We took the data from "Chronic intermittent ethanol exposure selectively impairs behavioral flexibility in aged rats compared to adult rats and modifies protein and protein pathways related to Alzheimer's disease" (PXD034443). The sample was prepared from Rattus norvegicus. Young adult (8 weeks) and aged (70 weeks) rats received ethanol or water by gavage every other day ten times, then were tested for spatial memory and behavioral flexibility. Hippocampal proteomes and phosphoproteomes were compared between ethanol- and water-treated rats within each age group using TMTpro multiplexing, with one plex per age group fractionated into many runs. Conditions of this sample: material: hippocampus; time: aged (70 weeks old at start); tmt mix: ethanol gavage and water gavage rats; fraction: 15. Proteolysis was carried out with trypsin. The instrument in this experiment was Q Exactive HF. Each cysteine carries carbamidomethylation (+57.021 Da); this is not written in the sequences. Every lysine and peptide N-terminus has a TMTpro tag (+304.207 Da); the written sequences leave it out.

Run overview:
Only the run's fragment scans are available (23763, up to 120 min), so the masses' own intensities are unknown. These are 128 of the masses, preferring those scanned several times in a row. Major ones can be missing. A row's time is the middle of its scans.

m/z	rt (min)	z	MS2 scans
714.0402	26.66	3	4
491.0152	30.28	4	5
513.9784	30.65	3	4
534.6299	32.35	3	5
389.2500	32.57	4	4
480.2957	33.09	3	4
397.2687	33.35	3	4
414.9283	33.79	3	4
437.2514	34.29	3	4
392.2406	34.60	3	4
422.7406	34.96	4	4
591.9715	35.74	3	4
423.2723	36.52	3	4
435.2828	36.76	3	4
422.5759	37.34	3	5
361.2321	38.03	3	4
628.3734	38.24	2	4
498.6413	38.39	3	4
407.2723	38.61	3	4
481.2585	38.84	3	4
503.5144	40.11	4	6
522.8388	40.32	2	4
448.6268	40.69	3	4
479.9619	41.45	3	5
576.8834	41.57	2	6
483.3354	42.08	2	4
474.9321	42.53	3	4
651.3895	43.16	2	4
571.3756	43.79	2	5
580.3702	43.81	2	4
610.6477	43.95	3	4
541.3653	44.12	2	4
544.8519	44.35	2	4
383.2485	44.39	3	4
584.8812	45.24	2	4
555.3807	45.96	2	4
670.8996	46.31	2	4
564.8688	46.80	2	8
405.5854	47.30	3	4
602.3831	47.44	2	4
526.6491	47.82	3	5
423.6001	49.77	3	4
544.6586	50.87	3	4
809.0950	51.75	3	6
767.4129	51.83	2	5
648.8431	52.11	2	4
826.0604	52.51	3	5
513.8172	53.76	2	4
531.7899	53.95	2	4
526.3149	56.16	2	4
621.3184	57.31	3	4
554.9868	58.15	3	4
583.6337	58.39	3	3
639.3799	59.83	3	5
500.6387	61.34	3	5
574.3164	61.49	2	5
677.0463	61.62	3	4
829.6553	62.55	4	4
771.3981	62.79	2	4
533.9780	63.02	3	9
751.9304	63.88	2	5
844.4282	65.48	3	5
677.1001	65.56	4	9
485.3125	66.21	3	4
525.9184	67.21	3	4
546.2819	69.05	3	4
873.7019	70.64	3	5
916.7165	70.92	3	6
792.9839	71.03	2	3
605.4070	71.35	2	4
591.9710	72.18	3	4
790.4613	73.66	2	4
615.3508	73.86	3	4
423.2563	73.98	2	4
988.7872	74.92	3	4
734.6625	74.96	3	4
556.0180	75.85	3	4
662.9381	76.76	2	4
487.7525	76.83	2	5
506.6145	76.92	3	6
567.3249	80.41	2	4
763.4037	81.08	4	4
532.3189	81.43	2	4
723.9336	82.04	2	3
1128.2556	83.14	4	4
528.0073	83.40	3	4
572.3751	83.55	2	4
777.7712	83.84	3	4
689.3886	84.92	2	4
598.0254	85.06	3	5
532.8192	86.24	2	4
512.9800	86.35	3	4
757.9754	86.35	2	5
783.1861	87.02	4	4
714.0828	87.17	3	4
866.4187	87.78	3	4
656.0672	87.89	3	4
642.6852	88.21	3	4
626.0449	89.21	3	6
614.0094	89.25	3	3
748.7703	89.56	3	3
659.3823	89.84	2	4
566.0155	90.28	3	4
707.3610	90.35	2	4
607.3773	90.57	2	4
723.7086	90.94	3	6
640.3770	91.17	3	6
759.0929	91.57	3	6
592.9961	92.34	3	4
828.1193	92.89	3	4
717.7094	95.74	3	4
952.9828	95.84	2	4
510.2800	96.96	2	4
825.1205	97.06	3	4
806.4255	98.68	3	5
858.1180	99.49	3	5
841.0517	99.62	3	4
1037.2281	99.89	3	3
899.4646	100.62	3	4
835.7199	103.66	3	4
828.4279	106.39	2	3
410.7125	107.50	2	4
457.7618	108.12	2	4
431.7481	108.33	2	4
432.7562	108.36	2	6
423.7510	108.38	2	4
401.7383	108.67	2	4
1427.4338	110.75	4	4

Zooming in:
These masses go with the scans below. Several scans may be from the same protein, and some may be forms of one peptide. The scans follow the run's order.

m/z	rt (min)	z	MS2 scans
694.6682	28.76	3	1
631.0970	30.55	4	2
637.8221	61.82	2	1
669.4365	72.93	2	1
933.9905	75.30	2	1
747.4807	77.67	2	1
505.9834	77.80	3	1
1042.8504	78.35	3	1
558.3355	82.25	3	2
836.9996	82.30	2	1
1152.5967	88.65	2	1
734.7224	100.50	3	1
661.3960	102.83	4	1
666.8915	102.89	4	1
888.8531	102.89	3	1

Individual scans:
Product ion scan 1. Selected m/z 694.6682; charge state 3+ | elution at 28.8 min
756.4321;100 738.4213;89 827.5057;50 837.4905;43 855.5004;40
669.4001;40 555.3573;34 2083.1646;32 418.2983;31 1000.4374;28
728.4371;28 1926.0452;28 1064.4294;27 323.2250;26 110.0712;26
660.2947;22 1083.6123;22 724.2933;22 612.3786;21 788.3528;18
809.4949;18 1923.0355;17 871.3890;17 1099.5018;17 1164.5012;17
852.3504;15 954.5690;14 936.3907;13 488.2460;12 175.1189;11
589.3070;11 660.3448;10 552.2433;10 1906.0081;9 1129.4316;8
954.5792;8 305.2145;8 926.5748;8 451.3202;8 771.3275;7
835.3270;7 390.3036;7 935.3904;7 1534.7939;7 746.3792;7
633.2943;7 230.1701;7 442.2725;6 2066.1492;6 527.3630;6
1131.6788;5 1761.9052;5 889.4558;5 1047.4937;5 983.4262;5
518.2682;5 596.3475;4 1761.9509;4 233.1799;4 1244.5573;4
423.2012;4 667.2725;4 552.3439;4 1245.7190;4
Marked peaks:
  110.0712 immonium H
  175.1189 y1+
  305.2145 tag ion
  390.3036 a1+
  418.2983 b1+
  423.2012 y3+
  488.2460 y4-CH4SO+
  527.3630 a2+
  552.2433 y4+
  555.3573 b2+
  612.3786 b3+
  660.2947 y6-CH4SO+
  667.2725 y5+
  669.4001 b4+
  724.2933 y6+
  728.4371 a5+
  738.4213 b5-H2O+
  756.4321 b5+
  788.3528 y7-CH4SO+
  827.5057 a6+
  835.3270 y7-NH3+
  837.4905 b6-H2O+
  852.3504 y7+
  855.5004 b6+
  926.5748 a7+
  935.3904 y8-CH4SO+
  954.5690 b7+
  1064.4294 y9-CH4SO+
  1083.6123 b8+
Peptide call: IHGGSVVEM[+15.9949]QGDEM[+15.9949]TR
Match confidence: 99%

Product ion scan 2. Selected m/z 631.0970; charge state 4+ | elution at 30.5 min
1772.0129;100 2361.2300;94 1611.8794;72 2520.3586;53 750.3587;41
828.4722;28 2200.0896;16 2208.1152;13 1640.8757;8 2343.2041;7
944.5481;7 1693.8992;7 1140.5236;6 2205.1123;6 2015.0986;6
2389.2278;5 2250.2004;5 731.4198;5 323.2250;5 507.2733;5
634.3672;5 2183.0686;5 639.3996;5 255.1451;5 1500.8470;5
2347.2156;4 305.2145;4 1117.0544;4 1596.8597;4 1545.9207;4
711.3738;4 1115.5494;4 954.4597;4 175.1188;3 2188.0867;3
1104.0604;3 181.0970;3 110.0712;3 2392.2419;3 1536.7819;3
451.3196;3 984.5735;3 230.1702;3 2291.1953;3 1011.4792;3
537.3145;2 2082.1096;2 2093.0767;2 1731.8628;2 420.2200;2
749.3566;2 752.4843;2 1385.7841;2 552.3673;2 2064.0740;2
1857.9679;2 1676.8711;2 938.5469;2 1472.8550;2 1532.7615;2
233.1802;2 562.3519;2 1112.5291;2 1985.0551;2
Marked peaks:
  175.1188 y1+
  255.1451 y2-NH3+
  305.2145 tag ion
  507.2733 b2+
  537.3145 y5+
  634.3672 y6+
  731.4198 y7+
  750.3587 b4+
  828.4722 y8+
  944.5481 int. PEKER
  984.5735 y9+
  1545.9207 y11+
  1676.8711 b9-NH3+
  1693.8992 b9+
  1772.0129 y13+
  1985.0551 b12+
  2015.0986 y15+
  2082.1096 b13+
  2250.2004 b15+
Peptide call: SDQDPEKERPPPPPAPR
Match confidence: 99%

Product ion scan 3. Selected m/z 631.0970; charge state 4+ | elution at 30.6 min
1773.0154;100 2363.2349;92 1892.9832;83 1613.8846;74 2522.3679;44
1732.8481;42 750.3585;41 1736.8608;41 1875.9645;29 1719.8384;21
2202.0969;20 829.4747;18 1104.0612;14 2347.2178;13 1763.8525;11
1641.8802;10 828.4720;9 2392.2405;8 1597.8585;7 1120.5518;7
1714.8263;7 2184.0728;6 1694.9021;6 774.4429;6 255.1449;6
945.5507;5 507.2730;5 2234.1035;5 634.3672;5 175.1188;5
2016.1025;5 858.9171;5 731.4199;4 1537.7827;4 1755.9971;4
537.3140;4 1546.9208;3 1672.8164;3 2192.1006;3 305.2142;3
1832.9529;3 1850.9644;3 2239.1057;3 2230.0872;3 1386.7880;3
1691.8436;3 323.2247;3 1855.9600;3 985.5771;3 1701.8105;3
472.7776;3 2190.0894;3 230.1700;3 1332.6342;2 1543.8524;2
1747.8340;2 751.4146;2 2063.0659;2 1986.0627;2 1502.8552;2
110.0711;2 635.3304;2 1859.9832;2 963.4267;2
The same precursor as scan 2 and at about the same time. The peaks in common include that scan's b2+, b4+, y1+, y5+, y6+, y7+ and y8+.
Marked peaks:
  175.1188 y1+
  255.1449 y2-NH3+
  305.2142 tag ion
  507.2730 b2+
  537.3140 y5+
  634.3672 y6+
  635.3304 b3+
  731.4199 y7+
  750.3585 b4+
  828.4720 y8+
  829.4747 y12-NH3++
Peptide call: SDQDPEKERPPPPPAPR
Match confidence: 90%

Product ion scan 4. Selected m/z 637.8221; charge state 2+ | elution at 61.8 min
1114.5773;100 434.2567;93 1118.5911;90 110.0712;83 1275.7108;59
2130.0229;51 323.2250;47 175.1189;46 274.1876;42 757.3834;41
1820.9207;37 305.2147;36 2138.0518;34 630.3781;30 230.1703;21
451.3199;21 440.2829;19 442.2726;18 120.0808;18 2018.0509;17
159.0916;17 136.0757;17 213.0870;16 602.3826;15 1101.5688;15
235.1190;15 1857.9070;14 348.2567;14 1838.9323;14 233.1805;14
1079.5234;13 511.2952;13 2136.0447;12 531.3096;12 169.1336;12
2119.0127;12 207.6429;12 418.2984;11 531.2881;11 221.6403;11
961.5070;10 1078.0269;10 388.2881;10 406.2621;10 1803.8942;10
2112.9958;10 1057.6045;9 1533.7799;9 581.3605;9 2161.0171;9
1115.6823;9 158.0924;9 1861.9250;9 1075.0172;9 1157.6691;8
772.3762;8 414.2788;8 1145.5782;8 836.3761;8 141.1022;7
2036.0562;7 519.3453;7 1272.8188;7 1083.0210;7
Marked peaks: nothing assigned
Peptide call: unknown

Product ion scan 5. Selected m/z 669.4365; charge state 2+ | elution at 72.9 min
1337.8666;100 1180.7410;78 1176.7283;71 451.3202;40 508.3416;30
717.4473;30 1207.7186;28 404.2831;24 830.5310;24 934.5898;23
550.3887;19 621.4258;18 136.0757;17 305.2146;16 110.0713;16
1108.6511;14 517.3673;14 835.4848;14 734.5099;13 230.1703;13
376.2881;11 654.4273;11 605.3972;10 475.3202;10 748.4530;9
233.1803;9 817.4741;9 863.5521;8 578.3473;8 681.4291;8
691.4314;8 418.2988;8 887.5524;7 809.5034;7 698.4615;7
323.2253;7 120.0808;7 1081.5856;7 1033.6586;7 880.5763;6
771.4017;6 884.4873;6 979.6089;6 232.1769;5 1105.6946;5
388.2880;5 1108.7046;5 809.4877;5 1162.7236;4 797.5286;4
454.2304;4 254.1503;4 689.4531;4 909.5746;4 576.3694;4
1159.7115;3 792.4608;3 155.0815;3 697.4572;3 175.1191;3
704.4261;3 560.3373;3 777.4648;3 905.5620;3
Marked peaks:
  305.2146 tag ion
  376.2881 a1+
  404.2831 b1+
  451.3202 y1+
  475.3202 b2+
  508.3416 y2+
  576.3694 a3+
  621.4258 y3+
  689.4531 a4+
  717.4473 b4+
  734.5099 y4+
  830.5310 b5+
  863.5521 y5+
  887.5524 b6+
  934.5898 y6+
  1337.8666 p+
Peptide call: VAELLGK
Match confidence: 99%
Likely also present: ATTLGSYTVQMVK (3+), giving y2+ 550.3887, b3+ 578.3473, y3+ 681.4291, b4+ 691.4314, b5+ 748.4530, y4+ 809.4877, b6+ 835.4848

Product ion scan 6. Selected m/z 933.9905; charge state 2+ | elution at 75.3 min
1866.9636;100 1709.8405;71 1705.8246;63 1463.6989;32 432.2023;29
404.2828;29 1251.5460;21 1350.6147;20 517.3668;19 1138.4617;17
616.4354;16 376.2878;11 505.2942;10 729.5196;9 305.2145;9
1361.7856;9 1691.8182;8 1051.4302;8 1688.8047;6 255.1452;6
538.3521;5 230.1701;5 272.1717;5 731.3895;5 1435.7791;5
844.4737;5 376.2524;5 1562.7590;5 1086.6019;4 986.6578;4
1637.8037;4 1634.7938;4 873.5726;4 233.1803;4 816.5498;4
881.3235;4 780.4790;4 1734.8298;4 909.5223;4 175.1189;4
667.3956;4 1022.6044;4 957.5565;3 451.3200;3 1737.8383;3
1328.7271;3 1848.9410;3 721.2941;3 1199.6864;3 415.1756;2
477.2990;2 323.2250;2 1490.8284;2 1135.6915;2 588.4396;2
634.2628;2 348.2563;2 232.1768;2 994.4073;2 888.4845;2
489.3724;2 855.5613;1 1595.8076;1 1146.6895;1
Marked peaks:
  175.1189 y1+
  255.1452 y2-NH3+
  272.1717 y2+
  305.2145 tag ion
  376.2878 a1+
  404.2828 b1+
  415.1756 y3-NH3+
  432.2023 y3+
  489.3724 a2+
  517.3668 b2+
  588.4396 a3+
  616.4354 b3+
  634.2628 y5+
  721.2941 y6+
  729.5196 b4+
  816.5498 b5+
  855.5613 b6-H2O+
  873.5726 b6+
  881.3235 y7+
  986.6578 b7+
  994.4073 y8+
  1051.4302 y9+
  1138.4617 y10+
  1146.6895 b8+
  1251.5460 y11+
  1350.6147 y12+
  1435.7791 b11+
  1463.6989 y13+
  1595.8076 b12+
  1866.9636 p+
Peptide call: VIVLSGLCSSDCPR
Match confidence: 99%

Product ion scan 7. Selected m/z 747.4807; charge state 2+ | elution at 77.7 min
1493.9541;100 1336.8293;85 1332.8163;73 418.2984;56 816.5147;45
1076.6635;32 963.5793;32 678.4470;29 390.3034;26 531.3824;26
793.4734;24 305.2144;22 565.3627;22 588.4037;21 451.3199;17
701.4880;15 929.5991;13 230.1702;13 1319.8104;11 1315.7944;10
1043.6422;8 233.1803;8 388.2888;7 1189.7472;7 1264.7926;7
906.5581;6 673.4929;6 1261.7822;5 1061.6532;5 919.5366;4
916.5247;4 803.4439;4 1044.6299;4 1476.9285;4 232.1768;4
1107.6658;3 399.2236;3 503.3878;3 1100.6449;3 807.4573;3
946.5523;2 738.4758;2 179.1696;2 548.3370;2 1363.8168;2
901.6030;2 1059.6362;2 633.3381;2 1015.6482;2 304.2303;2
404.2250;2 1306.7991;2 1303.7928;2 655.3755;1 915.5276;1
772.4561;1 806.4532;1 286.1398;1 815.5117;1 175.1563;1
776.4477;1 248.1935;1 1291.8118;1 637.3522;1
Marked peaks:
  286.1398 int. GID
  305.2144 tag ion
  390.3034 a1+
  399.2236 int. IGID
  418.2984 b1+
  451.3199 y1+
  503.3878 a2+
  531.3824 b2+
  548.3370 y2-NH3+
  565.3627 y2+
  588.4037 b3+
  673.4929 a4+
  678.4470 y3+
  701.4880 b4+
  738.4758 p-H2O++
  776.4477 y4-NH3+
  793.4734 y4+
  816.5147 b5+
  901.6030 a6+
  906.5581 y5+
  929.5991 b6+
  946.5523 y6-NH3+
  963.5793 y6+
  1015.6482 a7+
  1043.6422 b7+
  1059.6362 y7-NH3+
  1076.6635 y7+
  1493.9541 p+
Peptide call: IIGIDINK
Match confidence: 99%

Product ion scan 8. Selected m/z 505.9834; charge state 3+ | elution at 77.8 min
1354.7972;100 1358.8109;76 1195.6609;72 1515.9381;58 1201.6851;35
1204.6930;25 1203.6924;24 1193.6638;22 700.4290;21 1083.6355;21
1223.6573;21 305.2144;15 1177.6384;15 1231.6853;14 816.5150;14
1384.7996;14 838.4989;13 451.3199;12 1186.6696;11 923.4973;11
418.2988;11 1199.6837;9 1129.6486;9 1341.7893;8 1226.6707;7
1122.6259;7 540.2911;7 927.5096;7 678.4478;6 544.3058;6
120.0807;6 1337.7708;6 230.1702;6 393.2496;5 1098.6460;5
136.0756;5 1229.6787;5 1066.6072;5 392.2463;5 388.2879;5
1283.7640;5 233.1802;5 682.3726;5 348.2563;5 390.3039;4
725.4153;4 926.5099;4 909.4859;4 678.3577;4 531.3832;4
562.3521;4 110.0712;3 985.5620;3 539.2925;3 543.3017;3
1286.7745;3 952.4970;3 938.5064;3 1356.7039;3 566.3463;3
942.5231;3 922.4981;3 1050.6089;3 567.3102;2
Marked peaks:
  305.2144 tag ion
  390.3039 a1+
  418.2988 b1+
  451.3199 y1+
  531.3832 b2+
  678.4478 y3+
  838.4989 b5+
  985.5620 y6+
  1098.6460 y7+
  1515.9381 p+
Peptide call: IIGIDINK + a sodium ion in place of a proton (+21.982 Da) (site open)
Match confidence: 35%

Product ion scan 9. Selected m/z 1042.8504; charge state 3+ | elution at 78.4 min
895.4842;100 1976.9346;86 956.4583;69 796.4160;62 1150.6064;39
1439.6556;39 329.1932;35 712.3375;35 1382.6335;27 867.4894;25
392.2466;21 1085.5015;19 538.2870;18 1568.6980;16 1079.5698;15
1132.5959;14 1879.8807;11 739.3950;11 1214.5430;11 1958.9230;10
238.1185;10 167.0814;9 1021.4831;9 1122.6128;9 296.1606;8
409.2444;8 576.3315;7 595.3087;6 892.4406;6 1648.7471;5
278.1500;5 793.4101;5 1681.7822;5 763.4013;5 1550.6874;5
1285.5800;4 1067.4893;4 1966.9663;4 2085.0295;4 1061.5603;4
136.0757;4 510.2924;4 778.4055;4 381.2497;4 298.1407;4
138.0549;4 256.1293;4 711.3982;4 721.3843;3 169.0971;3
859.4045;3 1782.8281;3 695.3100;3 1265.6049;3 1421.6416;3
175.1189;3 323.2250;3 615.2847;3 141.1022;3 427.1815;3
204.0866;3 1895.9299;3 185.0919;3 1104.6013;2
Marked peaks:
  136.0757 immonium Y
  141.1022 int. AP-CO
  167.0814 int. PS-H2O
  169.0971 int. AP
  175.1189 y1+
  185.0919 int. PS
  238.1185 int. PSA-H2O
  256.1293 int. PSA
  278.1500 int. PPT-H2O
  296.1606 int. PPT
  298.1407 int. PAE
  329.1932 y3+
  392.2466 b1+
  409.2444 int. PPTL
  427.1815 int. PAEE
  538.2870 int. PPTLE
  576.3315 b3+
  595.3087 int. PPTLEG
  615.2847 y7+
  695.3100 y8-NH3+
  711.3982 a4+
  712.3375 y8+
  721.3843 b4-H2O+
  739.3950 b4+
  778.4055 b5-H2O+
  796.4160 b5+
  859.4045 y9+
  867.4894 a6+
  895.4842 b6+
  956.4583 y10+
  1061.5603 b8-H2O+
  1067.4893 y11-H2O+
  1079.5698 b8+
  1085.5015 y11+
  1122.6128 a9+
  1132.5959 b9-H2O+
  1150.6064 b9+
  1214.5430 y12+
  1285.5800 y13+
  1382.6335 y14+
  1421.6416 y15-H2O+
  1439.6556 y15+
  1550.6874 y16-H2O+
  1568.6980 y16+
  1681.7822 y17+
  1782.8281 y18+
  1879.8807 y19+
  1958.9230 y20-H2O+
  1976.9346 y20+
Peptide call: SPSYGVPSAPPTLEGPAEEPFPGGGDGPR
Match confidence: 99%

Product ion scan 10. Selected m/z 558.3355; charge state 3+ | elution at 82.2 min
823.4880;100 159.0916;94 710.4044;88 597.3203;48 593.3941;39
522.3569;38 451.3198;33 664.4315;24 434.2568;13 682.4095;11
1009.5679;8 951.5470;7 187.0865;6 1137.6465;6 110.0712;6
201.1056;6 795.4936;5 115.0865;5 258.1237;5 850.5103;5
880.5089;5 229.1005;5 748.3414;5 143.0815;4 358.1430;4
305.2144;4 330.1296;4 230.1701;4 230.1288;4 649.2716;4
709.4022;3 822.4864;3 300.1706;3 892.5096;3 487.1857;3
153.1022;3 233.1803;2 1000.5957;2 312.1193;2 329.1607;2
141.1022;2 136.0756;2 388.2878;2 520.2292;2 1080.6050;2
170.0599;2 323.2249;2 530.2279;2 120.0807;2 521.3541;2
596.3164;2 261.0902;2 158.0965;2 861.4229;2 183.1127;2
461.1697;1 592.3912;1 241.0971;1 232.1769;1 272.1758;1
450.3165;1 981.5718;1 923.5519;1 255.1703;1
Marked peaks:
  115.0865 int. AA-CO
  136.0756 immonium Y
  143.0815 int. AA
  159.0916 immonium W
  230.1288 int. WA-CO
  258.1237 int. WA
  272.1758 int. LW-CO
  300.1706 int. LW
  305.2144 tag ion
  329.1607 int. WAA
  434.2568 b1+
  451.3198 y1+
  522.3569 y2+
  593.3941 y3+
  597.3203 b2+
  664.4315 y4+
  682.4095 a3+
  710.4044 b3+
  795.4936 a4+
  823.4880 b4+
  850.5103 y5+
  981.5718 a5+
  1009.5679 b5+
  1080.6050 b6+
Peptide call: EYILWAAAK
Match confidence: 99%

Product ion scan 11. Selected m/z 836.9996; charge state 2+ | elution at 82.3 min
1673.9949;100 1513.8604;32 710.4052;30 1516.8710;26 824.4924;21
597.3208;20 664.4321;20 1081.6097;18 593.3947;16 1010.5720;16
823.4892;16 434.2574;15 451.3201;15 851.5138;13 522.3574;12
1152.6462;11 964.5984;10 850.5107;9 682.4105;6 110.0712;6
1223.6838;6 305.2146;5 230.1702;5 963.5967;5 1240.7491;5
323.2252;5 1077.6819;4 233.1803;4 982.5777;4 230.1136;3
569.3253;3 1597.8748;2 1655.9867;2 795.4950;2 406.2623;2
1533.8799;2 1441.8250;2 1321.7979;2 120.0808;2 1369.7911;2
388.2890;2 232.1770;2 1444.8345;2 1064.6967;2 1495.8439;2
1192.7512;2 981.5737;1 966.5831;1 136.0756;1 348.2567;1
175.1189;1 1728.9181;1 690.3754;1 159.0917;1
Same neutral mass as scan 10, at another charge and at about the same time. Recurring here: that scan's b2+, b3+, b4+, y1+, y2+, y3+, y4+ and y5+.
Marked peaks:
  136.0756 immonium Y
  159.0917 immonium W
  305.2146 tag ion
  406.2623 a1+
  434.2574 b1+
  451.3201 y1+
  522.3574 y2+
  569.3253 a2+
  593.3947 y3+
  597.3208 b2+
  664.4321 y4+
  682.4105 a3+
  710.4052 b3+
  795.4950 a4+
  823.4892 b4+
  850.5107 y5+
  963.5967 y6+
Peptide call: EYILWAAAK
Match confidence: 99%

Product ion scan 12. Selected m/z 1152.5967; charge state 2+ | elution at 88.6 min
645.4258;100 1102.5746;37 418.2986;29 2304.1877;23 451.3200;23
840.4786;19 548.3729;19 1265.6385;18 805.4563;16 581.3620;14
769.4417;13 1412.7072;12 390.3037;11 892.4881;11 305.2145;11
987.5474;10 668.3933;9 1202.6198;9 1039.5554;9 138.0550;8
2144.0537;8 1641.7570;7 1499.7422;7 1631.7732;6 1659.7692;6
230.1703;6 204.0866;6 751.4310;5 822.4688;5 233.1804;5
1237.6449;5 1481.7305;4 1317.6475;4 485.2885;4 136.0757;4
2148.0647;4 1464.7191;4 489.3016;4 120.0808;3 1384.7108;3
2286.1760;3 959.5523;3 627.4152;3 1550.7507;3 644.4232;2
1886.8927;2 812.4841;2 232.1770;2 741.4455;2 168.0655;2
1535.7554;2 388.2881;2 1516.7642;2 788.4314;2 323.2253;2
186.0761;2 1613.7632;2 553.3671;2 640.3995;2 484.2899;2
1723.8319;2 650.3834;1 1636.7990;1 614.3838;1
Marked peaks:
  120.0808 immonium F
  136.0757 immonium Y
  305.2145 tag ion
  390.3037 a1+
  418.2986 b1+
  451.3200 y1+
  548.3729 y2+
  553.3671 a2+
  581.3620 b2+
  627.4152 y3-H2O+
  640.3995 a3+
  645.4258 y3+
  650.3834 b3-H2O+
  668.3933 b3+
  741.4455 a4+
  751.4310 b4-H2O+
  769.4417 b4+
  788.4314 y4-NH3+
  805.4563 y4+
  812.4841 a5+
  822.4688 b5-H2O+
  840.4786 b5+
  892.4881 y5+
  959.5523 a6+
  987.5474 b6+
  1039.5554 y6+
  1102.5746 b7+
  1202.6198 y7+
  1237.6449 a8+
  1265.6385 b8+
  1317.6475 y8+
  1384.7108 a9+
  1412.7072 b9+
  1464.7191 y9+
  1481.7305 b10-H2O+
  1499.7422 b10+
  1535.7554 y10+
  1631.7732 a11+
  1636.7990 y11+
  1641.7570 b11-H2O+
  1659.7692 b11+
  1723.8319 y12+
  1886.8927 y13+
  2304.1877 p+
Peptide call: IYSTAFDYFSCPPK
Match confidence: 99%

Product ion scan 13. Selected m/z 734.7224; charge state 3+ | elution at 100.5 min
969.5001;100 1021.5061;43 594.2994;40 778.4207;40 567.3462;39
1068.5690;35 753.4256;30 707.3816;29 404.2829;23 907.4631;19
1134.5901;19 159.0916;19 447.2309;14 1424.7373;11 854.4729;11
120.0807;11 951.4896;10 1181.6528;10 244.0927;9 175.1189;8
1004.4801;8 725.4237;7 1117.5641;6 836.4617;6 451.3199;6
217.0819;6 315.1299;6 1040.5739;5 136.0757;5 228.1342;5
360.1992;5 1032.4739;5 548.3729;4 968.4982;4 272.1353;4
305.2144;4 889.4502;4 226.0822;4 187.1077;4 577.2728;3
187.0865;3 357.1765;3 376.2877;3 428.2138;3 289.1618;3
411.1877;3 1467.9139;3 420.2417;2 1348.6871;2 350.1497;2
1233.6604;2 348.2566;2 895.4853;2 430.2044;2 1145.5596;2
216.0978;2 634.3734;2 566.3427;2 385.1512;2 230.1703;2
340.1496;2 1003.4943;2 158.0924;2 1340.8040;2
Marked peaks:
  120.0807 immonium F
  136.0757 immonium Y
  158.0924 y1-NH3+
  159.0916 immonium W
  175.1189 y1+
  216.0978 int. NE-CO
  217.0819 int. TD
  226.0822 int. NE-H2O
  228.1342 int. LN
  244.0927 int. NE
  272.1353 y2-NH3+
  289.1618 y2+
  305.2144 tag ion
  315.1299 int. NEA
  350.1497 int. YW
  357.1765 int. LNE
  360.1992 y3+
  376.2877 a1+
  404.2829 b1+
  428.2138 int. LNEA
  430.2044 y4-NH3+
  447.2309 y4+
  567.3462 b2+
  577.2728 y5-NH3+
  594.2994 y5+
  707.3816 y6+
  725.4237 a3+
  753.4256 b3+
  778.4207 y7+
  836.4617 b4-H2O+
  854.4729 b4+
  889.4502 y8-H2O+
  907.4631 y8+
  951.4896 b5-H2O+
  969.5001 b5+
  1003.4943 y9-H2O+
  1004.4801 y9-NH3+
  1021.5061 y9+
  1040.5739 a6+
  1068.5690 b6+
  1117.5641 y10-NH3+
  1134.5901 y10+
  1181.6528 b7+
  1233.6604 y11+
  1348.6871 y12+
  1424.7373 b9+
Peptide call: VYWTDVLNEAIFSANR
Match confidence: 99%

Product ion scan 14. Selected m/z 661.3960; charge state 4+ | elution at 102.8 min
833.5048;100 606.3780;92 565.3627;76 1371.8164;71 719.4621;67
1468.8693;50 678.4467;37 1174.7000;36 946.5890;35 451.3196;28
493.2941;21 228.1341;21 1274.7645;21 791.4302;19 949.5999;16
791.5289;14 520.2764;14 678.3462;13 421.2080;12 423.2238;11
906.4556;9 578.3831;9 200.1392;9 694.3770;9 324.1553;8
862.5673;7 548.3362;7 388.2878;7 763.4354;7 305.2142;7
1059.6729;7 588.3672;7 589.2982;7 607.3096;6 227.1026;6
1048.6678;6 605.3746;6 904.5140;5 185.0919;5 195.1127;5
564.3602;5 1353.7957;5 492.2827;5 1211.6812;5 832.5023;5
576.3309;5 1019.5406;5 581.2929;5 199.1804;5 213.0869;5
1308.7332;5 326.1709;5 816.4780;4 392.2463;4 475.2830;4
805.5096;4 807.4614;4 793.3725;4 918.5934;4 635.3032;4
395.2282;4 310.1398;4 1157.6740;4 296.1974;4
Marked peaks:
  185.0919 int. DP-CO
  195.1127 int. PP
  200.1392 int. IN-CO
  213.0869 int. DP
  227.1026 int. PE
  228.1341 int. IN
  305.2142 tag ion
  310.1398 int. DPP
  324.1553 int. PPE
  326.1709 int. LDP
  392.2463 b1+
  421.2080 int. PPPE
  423.2238 int. LDPP
  451.3196 y1+
  475.2830 b2-H2O+
  493.2941 b2+
  520.2764 int. PPPEV
  548.3362 y2-NH3+
  565.3627 y2+
  578.3831 a3+
  581.2929 int. PPEVSA
  588.3672 b3-H2O+
  606.3780 b3+
  607.3096 int. PPPEVS
  678.4467 y3+
  719.4621 b4+
  791.5289 y4+
  805.5096 a5+
  816.4780 b5-NH3+
  833.5048 b5+
  862.5673 y5+
  918.5934 a6+
  946.5890 b6+
  949.5999 y6+
  1048.6678 y7+
  1059.6729 b7+
  1157.6740 b8-NH3+
  1174.7000 b8+
  1274.7645 y9+
  1353.7957 y10-H2O+
  1371.8164 y10+
  1468.8693 y11+
Peptide call: STIINLLDPPPEVSALINK
Match confidence: 99%

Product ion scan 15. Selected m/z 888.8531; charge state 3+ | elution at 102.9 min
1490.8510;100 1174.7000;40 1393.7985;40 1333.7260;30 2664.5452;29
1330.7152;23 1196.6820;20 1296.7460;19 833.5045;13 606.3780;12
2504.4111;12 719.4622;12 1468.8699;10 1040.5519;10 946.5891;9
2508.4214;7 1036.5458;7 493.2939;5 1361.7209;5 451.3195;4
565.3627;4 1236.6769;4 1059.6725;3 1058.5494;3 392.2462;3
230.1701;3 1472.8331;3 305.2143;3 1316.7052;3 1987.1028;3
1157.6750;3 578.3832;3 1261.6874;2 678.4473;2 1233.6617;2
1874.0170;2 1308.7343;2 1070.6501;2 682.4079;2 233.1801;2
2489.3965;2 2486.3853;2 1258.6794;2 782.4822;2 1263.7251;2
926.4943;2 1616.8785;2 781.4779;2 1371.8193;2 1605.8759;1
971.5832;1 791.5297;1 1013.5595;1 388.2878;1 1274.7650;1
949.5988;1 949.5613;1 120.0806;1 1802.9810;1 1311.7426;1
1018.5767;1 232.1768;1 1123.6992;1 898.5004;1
Against scan 14, this peptide measures about 21.98 Da heavier. Shared peaks include that scan's b6+, b7+, b8+, y1+, y2+, y3+, y4+ and y6+. Moved by the same mass: scan 14's y9+ to 1296.7460, y10+ to 1393.7985, y11+ to 1490.8510.
Marked peaks:
  305.2143 tag ion
  392.2462 b1+
  451.3195 y1+
  493.2939 b2+
  565.3627 y2+
  578.3832 a3+
  606.3780 b3+
  678.4473 y3+
  719.4622 b4+
  791.5297 y4+
  833.5045 b5+
  946.5891 b6+
  949.5988 y6+
  1059.6725 b7+
  1157.6750 b8-NH3+
  1174.7000 b8+
  1296.7460 y9+
  1393.7985 y10+
  1472.8331 y11-H2O+
  1490.8510 y11+
  1605.8759 y12+
  1616.8785 b12+
  1802.9810 b14+
  1874.0170 b15+
  1987.1028 b16+
  2664.5452 p+
Peptide call: STIINLLDPPPEVSALINK + a sodium ion in place of a proton (+21.982 Da) (site open)
Match confidence: 90%

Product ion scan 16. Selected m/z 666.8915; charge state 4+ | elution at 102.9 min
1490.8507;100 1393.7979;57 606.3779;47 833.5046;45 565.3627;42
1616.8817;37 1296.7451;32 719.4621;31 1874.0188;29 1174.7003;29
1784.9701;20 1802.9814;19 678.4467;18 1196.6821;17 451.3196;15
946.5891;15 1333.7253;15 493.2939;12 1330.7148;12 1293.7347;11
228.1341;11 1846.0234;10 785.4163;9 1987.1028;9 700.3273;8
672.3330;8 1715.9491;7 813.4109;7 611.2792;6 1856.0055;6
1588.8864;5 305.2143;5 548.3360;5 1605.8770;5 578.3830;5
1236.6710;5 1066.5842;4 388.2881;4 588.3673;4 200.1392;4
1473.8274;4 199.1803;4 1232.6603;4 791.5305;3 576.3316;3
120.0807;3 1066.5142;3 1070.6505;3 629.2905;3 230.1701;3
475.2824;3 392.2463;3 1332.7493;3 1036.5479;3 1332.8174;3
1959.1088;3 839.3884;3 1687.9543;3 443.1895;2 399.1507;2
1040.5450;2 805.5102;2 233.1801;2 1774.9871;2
Same neutral mass as scan 15, at another charge and at about the same time. Recurring here: that scan's y1+, y2+, y3+, y4+, y9+, y10+, y11+ and y12+.
Marked peaks:
  200.1392 int. IN-CO
  228.1341 int. IN
  305.2143 tag ion
  392.2463 b1+
  443.1895 int. PPPE[+21.9819]
  451.3196 y1+
  475.2824 b2-H2O+
  493.2939 b2+
  548.3360 y2-NH3+
  565.3627 y2+
  578.3830 a3+
  588.3673 b3-H2O+
  606.3779 b3+
  629.2905 int. PPPE[+21.9819]VS
  678.4467 y3+
  719.4621 b4+
  791.5305 y4+
  805.5102 a5+
  833.5046 b5+
  946.5891 b6+
  1174.7003 b8+
  1296.7451 y9+
  1393.7979 y10+
  1473.8274 y11-NH3+
  1490.8507 y11+
  1588.8864 a12+
  1605.8770 y12+
  1616.8817 b12+
  1687.9543 a13+
  1715.9491 b13+
  1774.9871 a14+
  1784.9701 b14-H2O+
  1802.9814 b14+
  1846.0234 a15+
  1856.0055 b15-H2O+
  1874.0188 b15+
  1959.1088 a16+
  1987.1028 b16+
Peptide call: STIINLLDPPPEVSALINK with a sodium ion in place of a proton (+21.982 Da); the site is not settled
Match confidence: 90%

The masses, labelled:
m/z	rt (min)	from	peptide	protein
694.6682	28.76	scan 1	IHGGSVVEM[+15.9949]QGDEM[+15.9949]TR	Idh1
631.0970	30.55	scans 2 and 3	SDQDPEKERPPPPPAPR	Tdrd7
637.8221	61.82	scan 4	unknown	-
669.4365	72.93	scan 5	VAELLGK	Tdrd7
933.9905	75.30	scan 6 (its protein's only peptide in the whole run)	VIVLSGLCSSDCPR	Itfg1 (rests on one peptide)
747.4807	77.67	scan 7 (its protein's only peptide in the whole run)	IIGIDINK	Adh7 (or a close relative) (rests on one peptide)
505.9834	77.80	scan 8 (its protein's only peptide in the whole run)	IIGIDINK, carrying a sodium ion in place of a proton (+21.982 Da) at an undetermined site (only a guess)	Adh7 (or a close relative), if the peptide is right (rests on one peptide)
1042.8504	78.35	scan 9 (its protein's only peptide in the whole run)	SPSYGVPSAPPTLEGPAEEPFPGGGDGPR	Slc25a46 (rests on one peptide)
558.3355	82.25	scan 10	EYILWAAAK	Pi4ka
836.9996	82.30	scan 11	EYILWAAAK	Pi4ka
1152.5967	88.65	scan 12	IYSTAFDYFSCPPK	Pi4ka
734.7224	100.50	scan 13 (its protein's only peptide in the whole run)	VYWTDVLNEAIFSANR	Ldlr (rests on one peptide)
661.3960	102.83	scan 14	STIINLLDPPPEVSALINK	Pi4ka
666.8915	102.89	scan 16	STIINLLDPPPEVSALINK and a sodium ion in place of a proton (+21.982 Da), position not fixed by the fragments	Pi4ka
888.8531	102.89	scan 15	STIINLLDPPPEVSALINK and a sodium ion in place of a proton (+21.982 Da), position not fixed by the fragments	Pi4ka

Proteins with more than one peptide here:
- Scans 2, 3 and 5: 2 peptides of Tudor domain-containing protein 7 (Tdrd7, Q9R1R4). These scans cover residues 325-341 and 360-366 of its 1113 residues.
- Scans 10, 11, 12, 14, 15 and 16: 3 peptides of Phosphatidylinositol 4-kinase alpha (Pi4ka, O08662). These scans cover residues 860-878, 1372-1385 and 1665-1673 of its 2096 residues.